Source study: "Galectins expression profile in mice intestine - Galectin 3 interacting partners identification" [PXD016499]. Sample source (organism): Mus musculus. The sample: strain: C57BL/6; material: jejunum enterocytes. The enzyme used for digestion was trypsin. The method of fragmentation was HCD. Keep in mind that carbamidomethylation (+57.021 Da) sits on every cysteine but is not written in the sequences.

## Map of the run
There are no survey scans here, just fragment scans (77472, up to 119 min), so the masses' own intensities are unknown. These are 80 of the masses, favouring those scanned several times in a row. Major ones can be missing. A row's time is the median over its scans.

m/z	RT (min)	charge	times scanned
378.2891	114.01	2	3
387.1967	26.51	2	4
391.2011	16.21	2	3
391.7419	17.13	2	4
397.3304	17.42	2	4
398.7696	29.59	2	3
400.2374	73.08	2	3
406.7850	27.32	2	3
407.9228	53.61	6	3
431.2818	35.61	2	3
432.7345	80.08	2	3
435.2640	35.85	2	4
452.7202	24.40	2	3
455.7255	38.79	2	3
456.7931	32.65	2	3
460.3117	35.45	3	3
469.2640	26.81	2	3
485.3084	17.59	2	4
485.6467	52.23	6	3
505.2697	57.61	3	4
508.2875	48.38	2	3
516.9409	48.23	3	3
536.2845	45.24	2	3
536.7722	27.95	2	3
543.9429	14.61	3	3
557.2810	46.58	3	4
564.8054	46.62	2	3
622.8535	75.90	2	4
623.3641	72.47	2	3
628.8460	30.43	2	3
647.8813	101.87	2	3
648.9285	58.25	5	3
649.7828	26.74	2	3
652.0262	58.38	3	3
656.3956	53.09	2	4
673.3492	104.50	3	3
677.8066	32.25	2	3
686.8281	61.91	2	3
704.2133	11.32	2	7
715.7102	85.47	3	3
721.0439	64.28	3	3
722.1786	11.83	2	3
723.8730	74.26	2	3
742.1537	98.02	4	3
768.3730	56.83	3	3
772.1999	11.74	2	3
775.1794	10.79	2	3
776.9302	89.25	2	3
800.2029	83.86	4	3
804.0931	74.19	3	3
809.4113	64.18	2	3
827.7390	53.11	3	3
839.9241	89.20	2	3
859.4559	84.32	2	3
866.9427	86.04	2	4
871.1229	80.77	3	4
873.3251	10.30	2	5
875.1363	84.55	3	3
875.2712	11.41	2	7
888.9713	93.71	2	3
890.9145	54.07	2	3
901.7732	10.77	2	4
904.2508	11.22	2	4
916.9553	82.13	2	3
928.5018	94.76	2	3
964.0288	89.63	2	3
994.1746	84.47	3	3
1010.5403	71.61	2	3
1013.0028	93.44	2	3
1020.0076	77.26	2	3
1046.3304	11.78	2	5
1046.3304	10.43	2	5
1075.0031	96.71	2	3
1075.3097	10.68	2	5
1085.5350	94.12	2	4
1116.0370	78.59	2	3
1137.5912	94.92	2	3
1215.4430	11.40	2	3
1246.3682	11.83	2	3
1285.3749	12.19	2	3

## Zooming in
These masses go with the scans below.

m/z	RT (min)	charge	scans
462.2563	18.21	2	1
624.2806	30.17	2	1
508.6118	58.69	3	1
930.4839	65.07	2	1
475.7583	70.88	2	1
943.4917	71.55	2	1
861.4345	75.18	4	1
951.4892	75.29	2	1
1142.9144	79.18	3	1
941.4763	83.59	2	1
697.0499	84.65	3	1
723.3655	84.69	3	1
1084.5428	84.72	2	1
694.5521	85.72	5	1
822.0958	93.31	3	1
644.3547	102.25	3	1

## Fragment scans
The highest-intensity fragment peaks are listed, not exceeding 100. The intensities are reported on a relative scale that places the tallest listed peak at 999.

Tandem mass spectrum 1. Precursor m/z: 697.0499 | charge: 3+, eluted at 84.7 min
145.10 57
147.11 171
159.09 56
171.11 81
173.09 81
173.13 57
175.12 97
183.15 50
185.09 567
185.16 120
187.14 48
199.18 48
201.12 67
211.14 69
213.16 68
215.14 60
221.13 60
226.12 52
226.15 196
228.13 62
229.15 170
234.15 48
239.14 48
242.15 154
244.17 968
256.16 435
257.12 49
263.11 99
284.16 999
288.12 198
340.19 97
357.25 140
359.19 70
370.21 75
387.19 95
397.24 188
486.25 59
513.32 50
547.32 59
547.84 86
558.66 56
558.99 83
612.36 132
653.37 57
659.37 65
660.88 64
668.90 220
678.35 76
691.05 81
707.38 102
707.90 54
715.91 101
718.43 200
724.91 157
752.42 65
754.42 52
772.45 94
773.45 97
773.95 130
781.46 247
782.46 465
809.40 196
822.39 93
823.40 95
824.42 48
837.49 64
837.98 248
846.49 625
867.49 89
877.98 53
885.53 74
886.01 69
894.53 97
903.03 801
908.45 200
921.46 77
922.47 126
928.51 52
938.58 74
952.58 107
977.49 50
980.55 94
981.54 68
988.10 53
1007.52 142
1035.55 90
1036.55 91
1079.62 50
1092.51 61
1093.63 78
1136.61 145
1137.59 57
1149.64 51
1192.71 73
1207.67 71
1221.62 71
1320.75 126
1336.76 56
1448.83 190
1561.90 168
Best candidate: no reliable match

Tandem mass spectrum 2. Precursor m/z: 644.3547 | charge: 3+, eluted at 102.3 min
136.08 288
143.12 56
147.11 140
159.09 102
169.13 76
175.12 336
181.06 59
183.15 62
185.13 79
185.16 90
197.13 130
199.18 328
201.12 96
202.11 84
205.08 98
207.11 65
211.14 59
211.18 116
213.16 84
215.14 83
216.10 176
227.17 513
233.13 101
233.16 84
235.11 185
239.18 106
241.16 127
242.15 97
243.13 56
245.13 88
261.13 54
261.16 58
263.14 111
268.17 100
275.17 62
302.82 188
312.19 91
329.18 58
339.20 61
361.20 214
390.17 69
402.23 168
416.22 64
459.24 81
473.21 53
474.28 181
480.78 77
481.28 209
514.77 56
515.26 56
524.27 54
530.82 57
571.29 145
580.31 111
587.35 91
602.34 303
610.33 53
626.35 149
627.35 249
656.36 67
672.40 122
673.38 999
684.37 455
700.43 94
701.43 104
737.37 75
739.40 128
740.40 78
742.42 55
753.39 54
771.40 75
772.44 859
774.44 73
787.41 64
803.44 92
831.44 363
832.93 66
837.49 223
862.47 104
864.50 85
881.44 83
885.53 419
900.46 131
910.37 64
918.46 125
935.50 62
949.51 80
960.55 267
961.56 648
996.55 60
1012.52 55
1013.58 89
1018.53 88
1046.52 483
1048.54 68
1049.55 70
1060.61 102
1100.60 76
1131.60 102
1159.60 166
Best candidate: GLRDELFSQLVAQLWR
Confidence in the match: high, 99%
Labelled peaks: a2 143.12 | W immonium 159.09 | y1 175.12 | LV-CO internal 185.16 | FS-CO internal 207.11 | LV internal 213.16 | EL-CO internal 215.14 | SQ internal 216.10 | LF-CO internal 233.16 | FS internal 235.11 | QL internal 242.15 | EL internal 243.13 | LF internal 261.16 | SQL internal 329.18 | y2 361.20 | b7 2+ 416.22 | y3 474.28 | b9-H2O 2+ 514.77 | b9-NH3 2+ 515.26 | b5 571.29 | b10 2+ 580.31 | y4 602.34 | y5-NH3 656.36 | y5 673.38 | b6 684.37 | y6 772.44 | a7 803.44 | b7 831.44 | y7 885.53 | b8-H2O 900.46 | b8 918.46 | y8-NH3 996.55 | y8 1013.58 | a9 1018.53 | b9 1046.52 | y9 1100.60 | b10 1159.60

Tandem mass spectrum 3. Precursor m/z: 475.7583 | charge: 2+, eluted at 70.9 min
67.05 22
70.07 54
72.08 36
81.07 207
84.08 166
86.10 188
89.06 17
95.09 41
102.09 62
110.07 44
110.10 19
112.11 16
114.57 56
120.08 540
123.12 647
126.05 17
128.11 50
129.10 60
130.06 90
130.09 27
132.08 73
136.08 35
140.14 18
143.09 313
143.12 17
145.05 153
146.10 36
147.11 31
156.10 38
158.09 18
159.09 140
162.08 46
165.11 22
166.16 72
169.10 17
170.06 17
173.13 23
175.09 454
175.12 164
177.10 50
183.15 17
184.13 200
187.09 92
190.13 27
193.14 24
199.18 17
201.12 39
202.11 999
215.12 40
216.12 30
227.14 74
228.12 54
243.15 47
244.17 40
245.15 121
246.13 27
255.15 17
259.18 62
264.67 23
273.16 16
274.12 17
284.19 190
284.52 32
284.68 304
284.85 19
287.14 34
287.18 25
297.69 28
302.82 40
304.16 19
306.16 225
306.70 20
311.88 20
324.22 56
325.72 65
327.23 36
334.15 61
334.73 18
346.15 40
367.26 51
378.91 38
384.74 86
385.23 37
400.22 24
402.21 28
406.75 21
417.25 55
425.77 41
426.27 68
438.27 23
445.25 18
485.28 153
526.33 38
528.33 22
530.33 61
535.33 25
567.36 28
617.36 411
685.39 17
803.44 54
Best candidate: FWSLLER
Confidence in the match: high, 99%
Labelled peaks: L/I immonium 86.10 | F immonium 120.08 | y1-NH3 158.09 | W immonium 159.09 | y1 175.12 | y2-NH3 287.14 | y2 304.16 | a2 306.16 | b2 334.15 | y3-NH3 400.22 | y3 417.25 | y4 530.33 | y5 617.36 | y6 803.44

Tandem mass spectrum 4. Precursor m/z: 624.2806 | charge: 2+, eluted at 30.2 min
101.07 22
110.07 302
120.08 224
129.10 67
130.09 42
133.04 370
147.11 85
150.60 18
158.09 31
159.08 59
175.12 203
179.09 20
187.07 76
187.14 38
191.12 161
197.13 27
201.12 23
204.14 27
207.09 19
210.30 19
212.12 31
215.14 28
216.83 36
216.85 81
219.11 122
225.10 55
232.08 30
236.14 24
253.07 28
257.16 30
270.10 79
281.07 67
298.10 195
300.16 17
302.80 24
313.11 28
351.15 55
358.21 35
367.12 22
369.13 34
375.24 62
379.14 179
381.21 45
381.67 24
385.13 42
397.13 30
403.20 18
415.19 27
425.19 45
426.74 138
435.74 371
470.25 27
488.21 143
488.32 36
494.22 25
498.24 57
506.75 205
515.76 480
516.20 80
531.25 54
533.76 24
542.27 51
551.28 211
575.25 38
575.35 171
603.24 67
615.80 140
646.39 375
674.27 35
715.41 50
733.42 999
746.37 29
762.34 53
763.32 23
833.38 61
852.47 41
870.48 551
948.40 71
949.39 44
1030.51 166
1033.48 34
Best candidate: GEIDAHEDSFK
Confidence in the match: fairly high, 90%
Labelled peaks: H immonium 110.07 | F immonium 120.08 | y1-H2O 129.10 | y1-NH3 130.09 | y1 147.11 | a2 159.08 | b2 187.07 | b3 300.16 | y3 381.21 | y6 2+ 381.67 | b4 415.19 | y9 2+ 531.25 | y6 762.34 | y7 833.38 | y8 948.40
Probable co-eluting peptide: FACHSASLTVR (2+), giving y1 175.12 | b2 219.11 | y3 375.24 | b3 379.14 | y4 488.32 | b4 516.20 | y5 575.35 | b5 603.24 | y6 646.39 | b6 674.27 | y7 733.42 | y8 870.48 | y9 1030.51

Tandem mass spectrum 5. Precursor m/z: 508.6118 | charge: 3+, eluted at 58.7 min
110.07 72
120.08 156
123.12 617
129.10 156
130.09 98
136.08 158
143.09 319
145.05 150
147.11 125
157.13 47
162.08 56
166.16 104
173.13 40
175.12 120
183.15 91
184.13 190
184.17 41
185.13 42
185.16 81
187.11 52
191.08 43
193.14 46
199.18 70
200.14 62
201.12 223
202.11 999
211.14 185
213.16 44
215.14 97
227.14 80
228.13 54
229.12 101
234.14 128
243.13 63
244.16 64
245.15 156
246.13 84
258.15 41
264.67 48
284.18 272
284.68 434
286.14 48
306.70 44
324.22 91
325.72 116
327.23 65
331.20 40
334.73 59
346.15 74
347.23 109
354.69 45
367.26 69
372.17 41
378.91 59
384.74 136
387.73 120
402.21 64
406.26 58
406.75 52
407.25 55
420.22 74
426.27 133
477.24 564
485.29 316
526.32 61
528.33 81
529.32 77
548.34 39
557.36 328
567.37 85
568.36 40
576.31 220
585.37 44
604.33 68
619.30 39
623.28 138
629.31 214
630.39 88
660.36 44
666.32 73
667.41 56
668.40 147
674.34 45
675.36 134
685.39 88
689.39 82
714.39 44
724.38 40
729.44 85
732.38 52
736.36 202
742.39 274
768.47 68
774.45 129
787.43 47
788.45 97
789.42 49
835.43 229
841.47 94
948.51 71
Best candidate: (ac)-SQIHDIVLVGGSTR
Confidence in the match: medium, 70%
Could also be: anything else (very low, 30%)
Labelled peaks: H immonium 110.07 | y1 175.12 | y4-H2O 402.21 | y4 420.22 | y5 477.24 | y6 576.31 | b5 623.28 | y7 689.39 | b6 736.36 | b7 835.43 | b8 948.51

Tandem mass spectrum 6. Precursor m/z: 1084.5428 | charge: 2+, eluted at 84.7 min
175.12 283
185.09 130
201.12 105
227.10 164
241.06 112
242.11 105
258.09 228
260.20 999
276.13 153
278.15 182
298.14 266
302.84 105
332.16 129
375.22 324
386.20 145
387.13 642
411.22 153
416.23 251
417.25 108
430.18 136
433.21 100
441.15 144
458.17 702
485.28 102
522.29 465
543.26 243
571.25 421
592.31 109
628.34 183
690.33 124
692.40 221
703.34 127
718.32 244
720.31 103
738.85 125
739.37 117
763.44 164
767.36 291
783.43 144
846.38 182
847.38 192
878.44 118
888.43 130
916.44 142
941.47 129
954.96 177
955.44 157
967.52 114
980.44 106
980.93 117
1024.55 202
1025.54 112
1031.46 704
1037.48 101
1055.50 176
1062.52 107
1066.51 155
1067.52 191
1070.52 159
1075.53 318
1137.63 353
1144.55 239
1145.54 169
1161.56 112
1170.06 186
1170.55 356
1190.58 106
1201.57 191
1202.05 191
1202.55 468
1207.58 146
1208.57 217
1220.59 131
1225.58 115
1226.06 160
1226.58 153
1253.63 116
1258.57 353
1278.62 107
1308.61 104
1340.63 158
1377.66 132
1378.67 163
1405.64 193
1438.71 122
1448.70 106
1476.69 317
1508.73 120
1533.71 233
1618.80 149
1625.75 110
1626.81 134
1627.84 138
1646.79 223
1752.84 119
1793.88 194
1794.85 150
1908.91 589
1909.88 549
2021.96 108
Best candidate: ATSRPGCSVDLGGFAGLFDLK
Confidence in the match: high, 99%
Labelled peaks: b3-H2O 242.11 | y2 260.20 | GFA internal 276.13 | y3 375.22 | b4 416.23 | GLFD internal 433.21 | y4 522.29 | y6 692.40 | b14 2+ 703.34 | b15 2+ 738.85 | y7 763.44 | b16 2+ 767.36 | b18-H2O 2+ 888.43 | b9 916.44 | b19 2+ 954.96 | y9 967.52 | y10 1024.55 | b10 1031.46 | precursor-H2O 2+ 1075.53 | y11 1137.63 | b11 1144.55 | b12 1201.57 | b13 1258.57 | a14 1377.66 | a14 M+1 1378.67 | b14 1405.64 | a15 1448.70 | b15 1476.69 | b16 1533.71 | a17 1618.80 | b17 1646.79 | y17 1752.84 | b18 1793.88 | b19 1908.91 | b20 2021.96

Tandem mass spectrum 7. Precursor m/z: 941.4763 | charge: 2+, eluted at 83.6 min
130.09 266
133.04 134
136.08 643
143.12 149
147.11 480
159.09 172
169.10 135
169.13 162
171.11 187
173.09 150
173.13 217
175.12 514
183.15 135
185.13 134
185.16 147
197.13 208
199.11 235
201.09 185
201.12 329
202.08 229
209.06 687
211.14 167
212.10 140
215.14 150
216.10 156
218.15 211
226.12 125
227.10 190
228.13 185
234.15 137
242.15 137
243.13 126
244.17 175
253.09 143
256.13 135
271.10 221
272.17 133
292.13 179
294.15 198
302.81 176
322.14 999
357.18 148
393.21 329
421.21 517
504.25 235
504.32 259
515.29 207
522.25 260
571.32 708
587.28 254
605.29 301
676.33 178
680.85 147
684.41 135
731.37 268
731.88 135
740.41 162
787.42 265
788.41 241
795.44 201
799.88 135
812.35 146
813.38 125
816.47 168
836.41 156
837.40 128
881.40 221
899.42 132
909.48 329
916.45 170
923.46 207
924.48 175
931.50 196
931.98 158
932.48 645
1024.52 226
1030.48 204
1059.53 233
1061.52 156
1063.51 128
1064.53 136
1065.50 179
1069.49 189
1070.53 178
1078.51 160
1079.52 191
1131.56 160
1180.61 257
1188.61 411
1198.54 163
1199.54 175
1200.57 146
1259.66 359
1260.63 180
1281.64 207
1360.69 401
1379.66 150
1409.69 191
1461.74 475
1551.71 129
Best candidate: EGIVTTAEQDIKEDIAK, carrying a sodium ion in place of a proton (+21.982 Da) at an undetermined site
Confidence in the match: fairly high, 90%
Labelled peaks: y1-NH3 130.09 | y1 147.11 | y2-NH3 201.12 | b2 209.06 | y2 218.15 | a3 294.15 | b3 322.14 | QDI internal 357.18 | b4 421.21 | b5-H2O 504.25 | b5 522.25 | b6-H2O 605.29 | b7-H2O 676.33 | y12 2+ 680.85 | y13 2+ 731.37 | y7 816.47 | y8 931.50 | precursor-H2O 2+ 932.48 | y10 1188.61 | y11 1259.66 | y12 1360.69 | y13 1461.74 | b14 1551.71

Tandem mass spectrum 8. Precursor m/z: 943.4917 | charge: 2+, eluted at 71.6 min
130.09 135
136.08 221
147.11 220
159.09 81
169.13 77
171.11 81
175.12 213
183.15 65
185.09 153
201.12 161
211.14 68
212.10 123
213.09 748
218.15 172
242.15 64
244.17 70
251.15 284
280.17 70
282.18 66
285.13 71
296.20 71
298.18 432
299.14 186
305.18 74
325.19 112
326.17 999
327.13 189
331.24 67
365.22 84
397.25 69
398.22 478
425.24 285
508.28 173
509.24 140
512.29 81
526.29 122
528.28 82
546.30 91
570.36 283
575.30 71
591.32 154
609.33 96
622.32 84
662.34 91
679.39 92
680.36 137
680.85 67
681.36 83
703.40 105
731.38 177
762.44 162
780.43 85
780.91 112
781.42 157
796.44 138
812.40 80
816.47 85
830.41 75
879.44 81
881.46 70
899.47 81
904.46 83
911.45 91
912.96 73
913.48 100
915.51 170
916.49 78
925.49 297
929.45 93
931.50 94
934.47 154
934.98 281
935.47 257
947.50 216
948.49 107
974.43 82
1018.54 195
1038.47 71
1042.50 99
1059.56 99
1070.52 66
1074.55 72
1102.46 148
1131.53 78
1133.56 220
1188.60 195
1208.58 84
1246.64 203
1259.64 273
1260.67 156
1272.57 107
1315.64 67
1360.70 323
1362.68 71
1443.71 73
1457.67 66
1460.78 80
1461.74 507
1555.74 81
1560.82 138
Relative to scan 7, the neutral mass is about 4.03 Da heavier. The peaks in common include that scan's y7, y8, y10, y11, y12, y12 2+, y13 and y13 2+. Moved by the same mass: scan 7's b2 to 213.09, b3 to 326.17, b4 to 425.24, b5 to 526.29, b14 to 1555.74.
Best candidate: (+26)-EGIVTTAEQDIKEDIAK
Confidence in the match: fairly high, 90%
Labelled peaks: y1-NH3 130.09 | y1 147.11 | GI internal 171.11 | a2 185.09 | y2-NH3 201.12 | b2 213.09 | y2 218.15 | a3 298.18 | b3 326.17 | y3 331.24 | a4 397.25 | b4 425.24 | b5-H2O 508.28 | b5 526.29 | y5 575.30 | b6-H2O 609.33 | b7-H2O 680.36 | y12 2+ 680.85 | y12 2+ M+1 681.36 | y6 703.40 | y13 2+ 731.38 | y14 2+ 780.91 | y14 2+ M+1 781.42 | y7 816.47 | y8 931.50 | precursor-H2O 2+ 934.47 | precursor-NH3 2+ 934.98 | y9 1059.56 | b10 1070.52 | y10 1188.60 | y11 1259.64 | y12 1360.70 | y13-H2O 1443.71 | y13 1461.74 | b14 1555.74 | y14 1560.82

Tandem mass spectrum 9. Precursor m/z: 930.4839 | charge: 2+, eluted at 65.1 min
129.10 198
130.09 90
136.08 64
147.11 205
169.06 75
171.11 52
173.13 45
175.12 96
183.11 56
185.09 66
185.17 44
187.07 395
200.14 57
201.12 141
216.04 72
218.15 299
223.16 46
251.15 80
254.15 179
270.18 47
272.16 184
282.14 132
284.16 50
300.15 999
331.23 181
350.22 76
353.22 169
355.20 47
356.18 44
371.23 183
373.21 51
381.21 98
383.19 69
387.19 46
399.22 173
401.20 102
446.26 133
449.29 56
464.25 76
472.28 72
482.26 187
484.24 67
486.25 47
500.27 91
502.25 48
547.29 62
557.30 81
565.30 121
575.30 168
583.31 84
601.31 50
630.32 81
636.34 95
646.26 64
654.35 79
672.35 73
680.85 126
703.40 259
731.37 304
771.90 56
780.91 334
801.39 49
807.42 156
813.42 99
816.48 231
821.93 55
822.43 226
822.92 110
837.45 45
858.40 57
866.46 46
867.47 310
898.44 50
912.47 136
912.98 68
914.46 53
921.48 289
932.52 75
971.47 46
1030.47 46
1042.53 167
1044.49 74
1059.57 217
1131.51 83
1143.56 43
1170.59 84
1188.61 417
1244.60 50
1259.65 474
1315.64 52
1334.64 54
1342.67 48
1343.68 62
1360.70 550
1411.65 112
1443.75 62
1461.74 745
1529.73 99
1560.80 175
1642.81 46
Compared with scan 7, the neutral mass is about 21.98 Da lighter. The peaks in common include that scan's y2, y7, y10, y11, y12, y12 2+, y13 and y13 2+. Shifted by that mass: that scan's b2 to 187.07, b3 to 300.15, b4 to 399.22, b5 to 500.27, b14 to 1529.73.
Best candidate: EGIVTTAEQDIKEDIAK
Confidence in the match: high, 99%
Labelled peaks: y1-H2O 129.10 | y1-NH3 130.09 | y1 147.11 | b2-H2O 169.06 | GI internal 171.11 | b2 187.07 | y2-H2O 200.14 | y2-NH3 201.12 | y2 218.15 | GIV internal 270.18 | a3 272.16 | b3-H2O 282.14 | b3 300.15 | y3 331.23 | a4 371.23 | VTTA internal 373.21 | b4-H2O 381.21 | b4 399.22 | y4 446.26 | b5-H2O 482.26 | DIKE internal 486.25 | b5 500.27 | y5-H2O 557.30 | y5 575.30 | b6-H2O 583.31 | b6 601.31 | y11 2+ 630.32 | b7-H2O 654.35 | b7 672.35 | y12 2+ 680.85 | y6 703.40 | y13 2+ 731.37 | y14-H2O 2+ 771.90 | y14 2+ 780.91 | b8 801.39 | y7 816.48 | y15 2+ 837.45 | precursor-H2O 2+ 921.48 | b10 1044.49 | y9 1059.57 | y10-H2O 1170.59 | y10 1188.61 | y11 1259.65 | y12-H2O 1342.67 | y12-NH3 1343.68 | y12 1360.70 | y13 1461.74 | b14 1529.73 | y14 1560.80 | b15 1642.81

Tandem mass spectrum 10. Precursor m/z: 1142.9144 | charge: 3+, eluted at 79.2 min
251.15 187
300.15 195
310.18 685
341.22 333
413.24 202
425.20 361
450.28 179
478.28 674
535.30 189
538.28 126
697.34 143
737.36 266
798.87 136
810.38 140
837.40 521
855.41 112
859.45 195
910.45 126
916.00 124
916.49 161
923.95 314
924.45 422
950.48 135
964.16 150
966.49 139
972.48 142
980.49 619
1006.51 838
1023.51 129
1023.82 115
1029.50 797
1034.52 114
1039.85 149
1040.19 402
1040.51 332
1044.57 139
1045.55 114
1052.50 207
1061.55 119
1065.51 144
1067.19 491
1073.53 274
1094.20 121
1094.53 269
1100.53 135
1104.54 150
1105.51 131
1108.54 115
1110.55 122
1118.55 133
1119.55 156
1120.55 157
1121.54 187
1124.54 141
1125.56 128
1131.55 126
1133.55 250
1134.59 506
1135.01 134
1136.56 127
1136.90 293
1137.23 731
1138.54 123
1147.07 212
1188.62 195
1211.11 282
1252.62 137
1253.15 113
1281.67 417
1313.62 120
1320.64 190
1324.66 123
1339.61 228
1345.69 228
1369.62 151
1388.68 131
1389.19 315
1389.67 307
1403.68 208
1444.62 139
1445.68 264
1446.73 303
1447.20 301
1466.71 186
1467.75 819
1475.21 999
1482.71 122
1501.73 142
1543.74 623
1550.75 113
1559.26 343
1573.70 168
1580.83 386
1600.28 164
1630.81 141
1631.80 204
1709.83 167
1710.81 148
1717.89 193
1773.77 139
Best candidate: NIIHGSDSVESAEKEIHLWFKPEELIDYK
Confidence in the match: high, 99%
Labelled peaks: IH internal 251.15 | y2 310.18 | b3 341.22 | y3 425.20 | a4 450.28 | b4 478.28 | b5 535.30 | y4 538.28 | PEELID internal 697.34 | b7 737.36 | b15 2+ 798.87 | b16 2+ 855.41 | y13 2+ 859.45 | y14 2+ 916.00 | b17 2+ 923.95 | b17 2+ M+1 924.45 | b18 2+ 980.49 | y8 1006.51 | y16 2+ 1044.57 | b10 1052.50 | b19 2+ 1073.53 | b11-H2O 1121.54 | y9 1134.59 | precursor-H2O 3+ 1136.90 | precursor-NH3 3+ 1137.23 | b20-NH3 2+ 1138.54 | b20 2+ 1147.07 | b21 2+ 1211.11 | y20 2+ 1252.62 | y10 1281.67 | b13 1339.61 | y22 2+ 1345.69 | b24 2+ 1388.68 | b24 2+ M+1 1389.19 | y24 2+ 1446.73 | y25-NH3 2+ 1466.71 | y11 1467.75 | y25 2+ 1475.21 | y26 2+ 1543.74 | b27-NH3 2+ 1550.75 | b27 2+ 1559.26 | y12 1580.83 | y27 2+ 1600.28 | b28-H2O 2+ 1631.80 | b16 1709.83 | y13 1717.89

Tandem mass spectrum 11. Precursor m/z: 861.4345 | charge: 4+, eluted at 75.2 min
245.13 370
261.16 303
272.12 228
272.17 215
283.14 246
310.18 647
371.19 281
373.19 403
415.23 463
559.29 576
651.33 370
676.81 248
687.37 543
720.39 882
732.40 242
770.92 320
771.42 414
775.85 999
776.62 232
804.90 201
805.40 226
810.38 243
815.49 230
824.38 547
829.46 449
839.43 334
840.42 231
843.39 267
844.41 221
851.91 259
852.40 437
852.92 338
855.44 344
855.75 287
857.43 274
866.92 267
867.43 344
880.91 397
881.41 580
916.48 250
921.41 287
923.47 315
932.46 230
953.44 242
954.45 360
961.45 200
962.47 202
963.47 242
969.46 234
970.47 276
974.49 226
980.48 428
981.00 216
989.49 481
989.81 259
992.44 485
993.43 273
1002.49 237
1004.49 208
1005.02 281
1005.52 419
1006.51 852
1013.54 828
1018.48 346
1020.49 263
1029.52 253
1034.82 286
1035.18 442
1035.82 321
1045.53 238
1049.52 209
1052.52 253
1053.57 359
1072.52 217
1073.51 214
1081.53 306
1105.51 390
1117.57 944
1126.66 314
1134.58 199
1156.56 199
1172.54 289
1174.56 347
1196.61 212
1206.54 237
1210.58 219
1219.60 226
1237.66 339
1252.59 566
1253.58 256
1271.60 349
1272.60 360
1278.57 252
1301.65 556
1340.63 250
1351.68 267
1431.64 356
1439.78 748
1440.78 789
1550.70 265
Best candidate: NIIHGSDSVESAEKEIHLW(ox)FKPEELIDYK
Confidence in the match: very low, 25%
Could also be: NIIHGSDSVESAEKEIH(ox)LWFKPEELIDYK (very low, 10%); anything else (medium, 65%)
These differ only in where the modification sits.
Labelled peaks for the first candidate: y2 310.18 | y9-NH3 2+ 559.29 | b8 824.38 | b16 2+ 855.44 | b9 923.47 | b18 2+ 980.48 | y8-NH3 989.49 | y8 1006.51 | b10 1052.52 | y27 3+ 1072.52 | b19 2+ 1081.53 | y9-NH3 1117.57 | b12 1210.58 | y21-NH3 2+ 1301.65

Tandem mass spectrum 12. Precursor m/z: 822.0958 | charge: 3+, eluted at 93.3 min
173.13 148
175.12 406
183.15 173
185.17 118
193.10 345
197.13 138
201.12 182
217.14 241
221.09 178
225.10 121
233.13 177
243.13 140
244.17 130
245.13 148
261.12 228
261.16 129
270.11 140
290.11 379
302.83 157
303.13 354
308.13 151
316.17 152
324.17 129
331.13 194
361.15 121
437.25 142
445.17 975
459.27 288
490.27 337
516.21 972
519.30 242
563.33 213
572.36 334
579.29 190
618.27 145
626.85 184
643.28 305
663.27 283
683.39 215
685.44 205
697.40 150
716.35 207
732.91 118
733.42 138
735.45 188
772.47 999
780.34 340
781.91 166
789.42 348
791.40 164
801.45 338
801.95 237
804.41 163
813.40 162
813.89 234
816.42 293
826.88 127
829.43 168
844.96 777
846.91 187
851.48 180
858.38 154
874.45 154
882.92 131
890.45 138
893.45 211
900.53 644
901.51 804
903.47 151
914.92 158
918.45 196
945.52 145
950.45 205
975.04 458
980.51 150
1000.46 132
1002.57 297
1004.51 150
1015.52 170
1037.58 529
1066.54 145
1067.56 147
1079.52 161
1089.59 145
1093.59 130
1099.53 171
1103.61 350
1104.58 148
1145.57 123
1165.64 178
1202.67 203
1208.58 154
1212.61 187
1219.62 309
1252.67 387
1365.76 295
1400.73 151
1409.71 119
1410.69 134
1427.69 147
Best candidate: unidentified

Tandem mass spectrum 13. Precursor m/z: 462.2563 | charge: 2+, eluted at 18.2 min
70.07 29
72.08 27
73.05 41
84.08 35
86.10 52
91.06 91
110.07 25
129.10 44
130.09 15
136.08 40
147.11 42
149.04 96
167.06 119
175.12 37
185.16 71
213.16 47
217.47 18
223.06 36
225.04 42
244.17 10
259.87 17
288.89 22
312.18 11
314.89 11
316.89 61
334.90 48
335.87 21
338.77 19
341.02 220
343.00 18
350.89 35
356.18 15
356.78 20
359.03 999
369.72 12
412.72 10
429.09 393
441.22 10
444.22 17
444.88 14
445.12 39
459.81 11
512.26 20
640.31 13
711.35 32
Best candidate: VLAQAEHR
Confidence in the match: fairly high, 90%
Labelled peaks: V immonium 72.08 | L/I immonium 86.10 | H immonium 110.07 | y1 175.12 | a2 185.16 | b2 213.16 | y2 312.18 | y6 2+ 356.18 | y7 2+ 412.72 | y3 441.22 | y4 512.26 | y5 640.31 | y6 711.35

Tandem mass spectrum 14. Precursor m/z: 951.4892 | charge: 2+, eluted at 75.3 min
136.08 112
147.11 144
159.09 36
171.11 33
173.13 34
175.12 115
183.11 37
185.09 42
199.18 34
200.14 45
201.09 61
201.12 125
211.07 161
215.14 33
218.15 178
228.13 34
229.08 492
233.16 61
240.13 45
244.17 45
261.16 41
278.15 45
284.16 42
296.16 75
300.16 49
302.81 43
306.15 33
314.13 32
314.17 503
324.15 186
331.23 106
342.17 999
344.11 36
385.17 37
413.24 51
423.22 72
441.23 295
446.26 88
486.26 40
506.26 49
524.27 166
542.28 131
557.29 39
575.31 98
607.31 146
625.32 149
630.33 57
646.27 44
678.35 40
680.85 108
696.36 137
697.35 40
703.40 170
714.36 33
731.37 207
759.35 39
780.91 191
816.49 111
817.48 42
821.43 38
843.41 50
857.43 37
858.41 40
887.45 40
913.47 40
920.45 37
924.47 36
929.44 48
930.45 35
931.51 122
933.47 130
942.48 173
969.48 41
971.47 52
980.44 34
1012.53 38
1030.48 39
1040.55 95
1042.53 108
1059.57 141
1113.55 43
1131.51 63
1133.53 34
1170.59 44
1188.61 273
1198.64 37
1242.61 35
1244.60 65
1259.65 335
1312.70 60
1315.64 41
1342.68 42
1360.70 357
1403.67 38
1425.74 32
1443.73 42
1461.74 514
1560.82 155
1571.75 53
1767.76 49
Compared with scan 9, the neutral mass is about 42.01 Da heavier. The peaks in common include that scan's y11, y11 2+, y12, y12 2+, y13, y13 2+, y14 and y14 2+. Shifted by that mass: scan 9's b2 to 229.08, b3 to 342.17, b4 to 441.23, b5 to 542.28, b7 to 714.36.
Best candidate: (ac)-EGIVTTAEQDIKEDIAK
Confidence in the match: fairly high, 90%
Labelled peaks: y1 147.11 | GI internal 171.11 | y2-H2O 200.14 | a2 201.09 | y2-NH3 201.12 | b2-H2O 211.07 | y2 218.15 | b2 229.08 | DIA internal 300.16 | a3 314.17 | b3-H2O 324.15 | y3 331.23 | b3 342.17 | a4 413.24 | b4-H2O 423.22 | b4 441.23 | y4 446.26 | DIKE internal 486.26 | b5-H2O 524.27 | b5 542.28 | y5-H2O 557.29 | y5 575.31 | b6-H2O 625.32 | y11 2+ 630.33 | y12 2+ 680.85 | b7-H2O 696.36 | y6 703.40 | b7 714.36 | y13 2+ 731.37 | y14 2+ 780.91 | b8 843.41 | y8 931.51 | precursor-H2O 2+ 942.48 | b9 971.47 | y9 1059.57 | y10-H2O 1170.59 | y10 1188.61 | y11-NH3 1242.61 | y11 1259.65 | y12-H2O 1342.68 | y12 1360.70 | y13-H2O 1443.73 | y13 1461.74 | y14 1560.82 | b14 1571.75

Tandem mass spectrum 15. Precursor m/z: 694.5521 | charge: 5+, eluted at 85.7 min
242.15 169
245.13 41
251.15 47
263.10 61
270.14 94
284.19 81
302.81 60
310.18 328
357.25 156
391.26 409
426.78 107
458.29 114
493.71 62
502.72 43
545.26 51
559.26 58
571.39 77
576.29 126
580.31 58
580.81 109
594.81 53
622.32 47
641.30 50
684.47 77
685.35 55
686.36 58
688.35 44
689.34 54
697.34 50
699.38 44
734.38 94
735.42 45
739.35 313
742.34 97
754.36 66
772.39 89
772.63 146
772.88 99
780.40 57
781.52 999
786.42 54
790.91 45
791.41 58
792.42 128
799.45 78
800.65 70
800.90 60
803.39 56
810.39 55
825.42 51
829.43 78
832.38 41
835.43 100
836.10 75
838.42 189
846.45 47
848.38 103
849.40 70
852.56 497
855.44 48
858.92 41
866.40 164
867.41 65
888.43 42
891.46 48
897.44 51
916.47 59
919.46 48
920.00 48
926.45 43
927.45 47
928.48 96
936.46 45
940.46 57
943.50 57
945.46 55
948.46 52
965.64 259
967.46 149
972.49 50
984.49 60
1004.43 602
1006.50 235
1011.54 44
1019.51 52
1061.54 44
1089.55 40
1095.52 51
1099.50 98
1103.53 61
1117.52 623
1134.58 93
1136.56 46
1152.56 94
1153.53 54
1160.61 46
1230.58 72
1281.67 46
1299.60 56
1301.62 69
Best candidate: (ac)-NIIHGSDSVESAEKEIHLWFKPEELIDYK
Confidence in the match: very low, 35%
Could also be: anything else (medium, 65%)
Labelled peaks: a2 242.15 | b2 270.14 | y2 310.18 | y11 2+ 734.38 | y12 2+ 790.91 | y12 2+ M+1 791.41 | y19 3+ 792.42 | y20 3+ 835.43 | b8 866.40 | b16-H2O 2+ 867.41 | y8 1006.50 | y10 1281.67

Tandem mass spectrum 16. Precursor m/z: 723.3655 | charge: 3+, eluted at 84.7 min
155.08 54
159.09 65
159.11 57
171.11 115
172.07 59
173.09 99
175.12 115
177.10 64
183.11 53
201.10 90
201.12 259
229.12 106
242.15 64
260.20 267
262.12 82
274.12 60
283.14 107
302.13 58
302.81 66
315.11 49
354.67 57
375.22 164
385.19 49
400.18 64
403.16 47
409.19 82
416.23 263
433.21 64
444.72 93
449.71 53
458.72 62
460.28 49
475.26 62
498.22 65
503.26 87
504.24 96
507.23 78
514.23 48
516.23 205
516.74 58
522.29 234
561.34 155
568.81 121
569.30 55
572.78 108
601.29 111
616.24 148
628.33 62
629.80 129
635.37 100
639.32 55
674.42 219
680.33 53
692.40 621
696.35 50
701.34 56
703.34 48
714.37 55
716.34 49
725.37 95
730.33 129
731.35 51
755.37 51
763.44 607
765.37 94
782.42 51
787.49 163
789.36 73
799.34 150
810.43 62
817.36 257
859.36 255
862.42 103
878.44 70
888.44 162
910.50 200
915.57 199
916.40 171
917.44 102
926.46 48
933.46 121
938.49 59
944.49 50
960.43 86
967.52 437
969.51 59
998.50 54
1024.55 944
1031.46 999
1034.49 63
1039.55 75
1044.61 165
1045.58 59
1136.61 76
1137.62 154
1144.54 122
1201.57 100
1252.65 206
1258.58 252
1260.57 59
The same neutral mass as scan 6, in a different charge state and at about the same time. Shared peaks include that scan's y2, y3, y4, y6, y7, y9, y10 and y11.
Best candidate: ATSRPGCSVDLGGFAGLFDLK
Confidence in the match: high, 99%
Labelled peaks: b2-H2O 155.08 | LG internal 171.11 | b2 173.09 | DL-CO internal 201.12 | DL internal 229.12 | AGL internal 242.15 | y2 260.20 | GGF internal 262.12 | SVD internal 302.13 | PGC internal 315.11 | y3 375.22 | b8-H2O 2+ 400.18 | b8 2+ 409.19 | b4 416.23 | GLFD internal 433.21 | b9-H2O 2+ 449.71 | b9 2+ 458.72 | y9-H2O 2+ 475.26 | b10-H2O 2+ 507.23 | b10 2+ 516.23 | y4 522.29 | b11 2+ 572.78 | b12 2+ 601.29 | PGCSVD internal 616.24 | b13 2+ 629.80 | y5 635.37 | y6 692.40 | b14 2+ 703.34 | b7 730.33 | y7 763.44 | a8 789.36 | b8-H2O 799.34 | b8 817.36 | b18-H2O 2+ 888.44 | y8 910.50 | y9 967.52 | y19 2+ 998.50 | y10 1024.55 | b10 1031.46 | y11 1137.62 | b11 1144.54 | b12 1201.57 | y12 1252.65 | b13 1258.58

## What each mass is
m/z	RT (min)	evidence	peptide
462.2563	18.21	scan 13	VLAQAEHR
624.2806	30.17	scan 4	GEIDAHEDSFK
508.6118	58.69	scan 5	(ac)-SQIHDIVLVGGSTR (uncertain)
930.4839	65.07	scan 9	EGIVTTAEQDIKEDIAK
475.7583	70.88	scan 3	FWSLLER
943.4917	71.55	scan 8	(+26)-EGIVTTAEQDIKEDIAK
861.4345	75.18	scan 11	NIIHGSDSVESAEKEIHLW(ox)FKPEELIDYK (only a guess)
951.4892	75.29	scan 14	(ac)-EGIVTTAEQDIKEDIAK
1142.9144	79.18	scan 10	NIIHGSDSVESAEKEIHLWFKPEELIDYK
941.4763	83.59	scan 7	EGIVTTAEQDIKEDIAK + a sodium ion in place of a proton (+21.982 Da) (site open)
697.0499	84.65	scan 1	no label
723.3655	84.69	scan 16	ATSRPGCSVDLGGFAGLFDLK
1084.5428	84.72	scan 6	ATSRPGCSVDLGGFAGLFDLK
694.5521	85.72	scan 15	(ac)-NIIHGSDSVESAEKEIHLWFKPEELIDYK (only a guess)
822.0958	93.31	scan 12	no label
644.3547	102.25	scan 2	GLRDELFSQLVAQLWR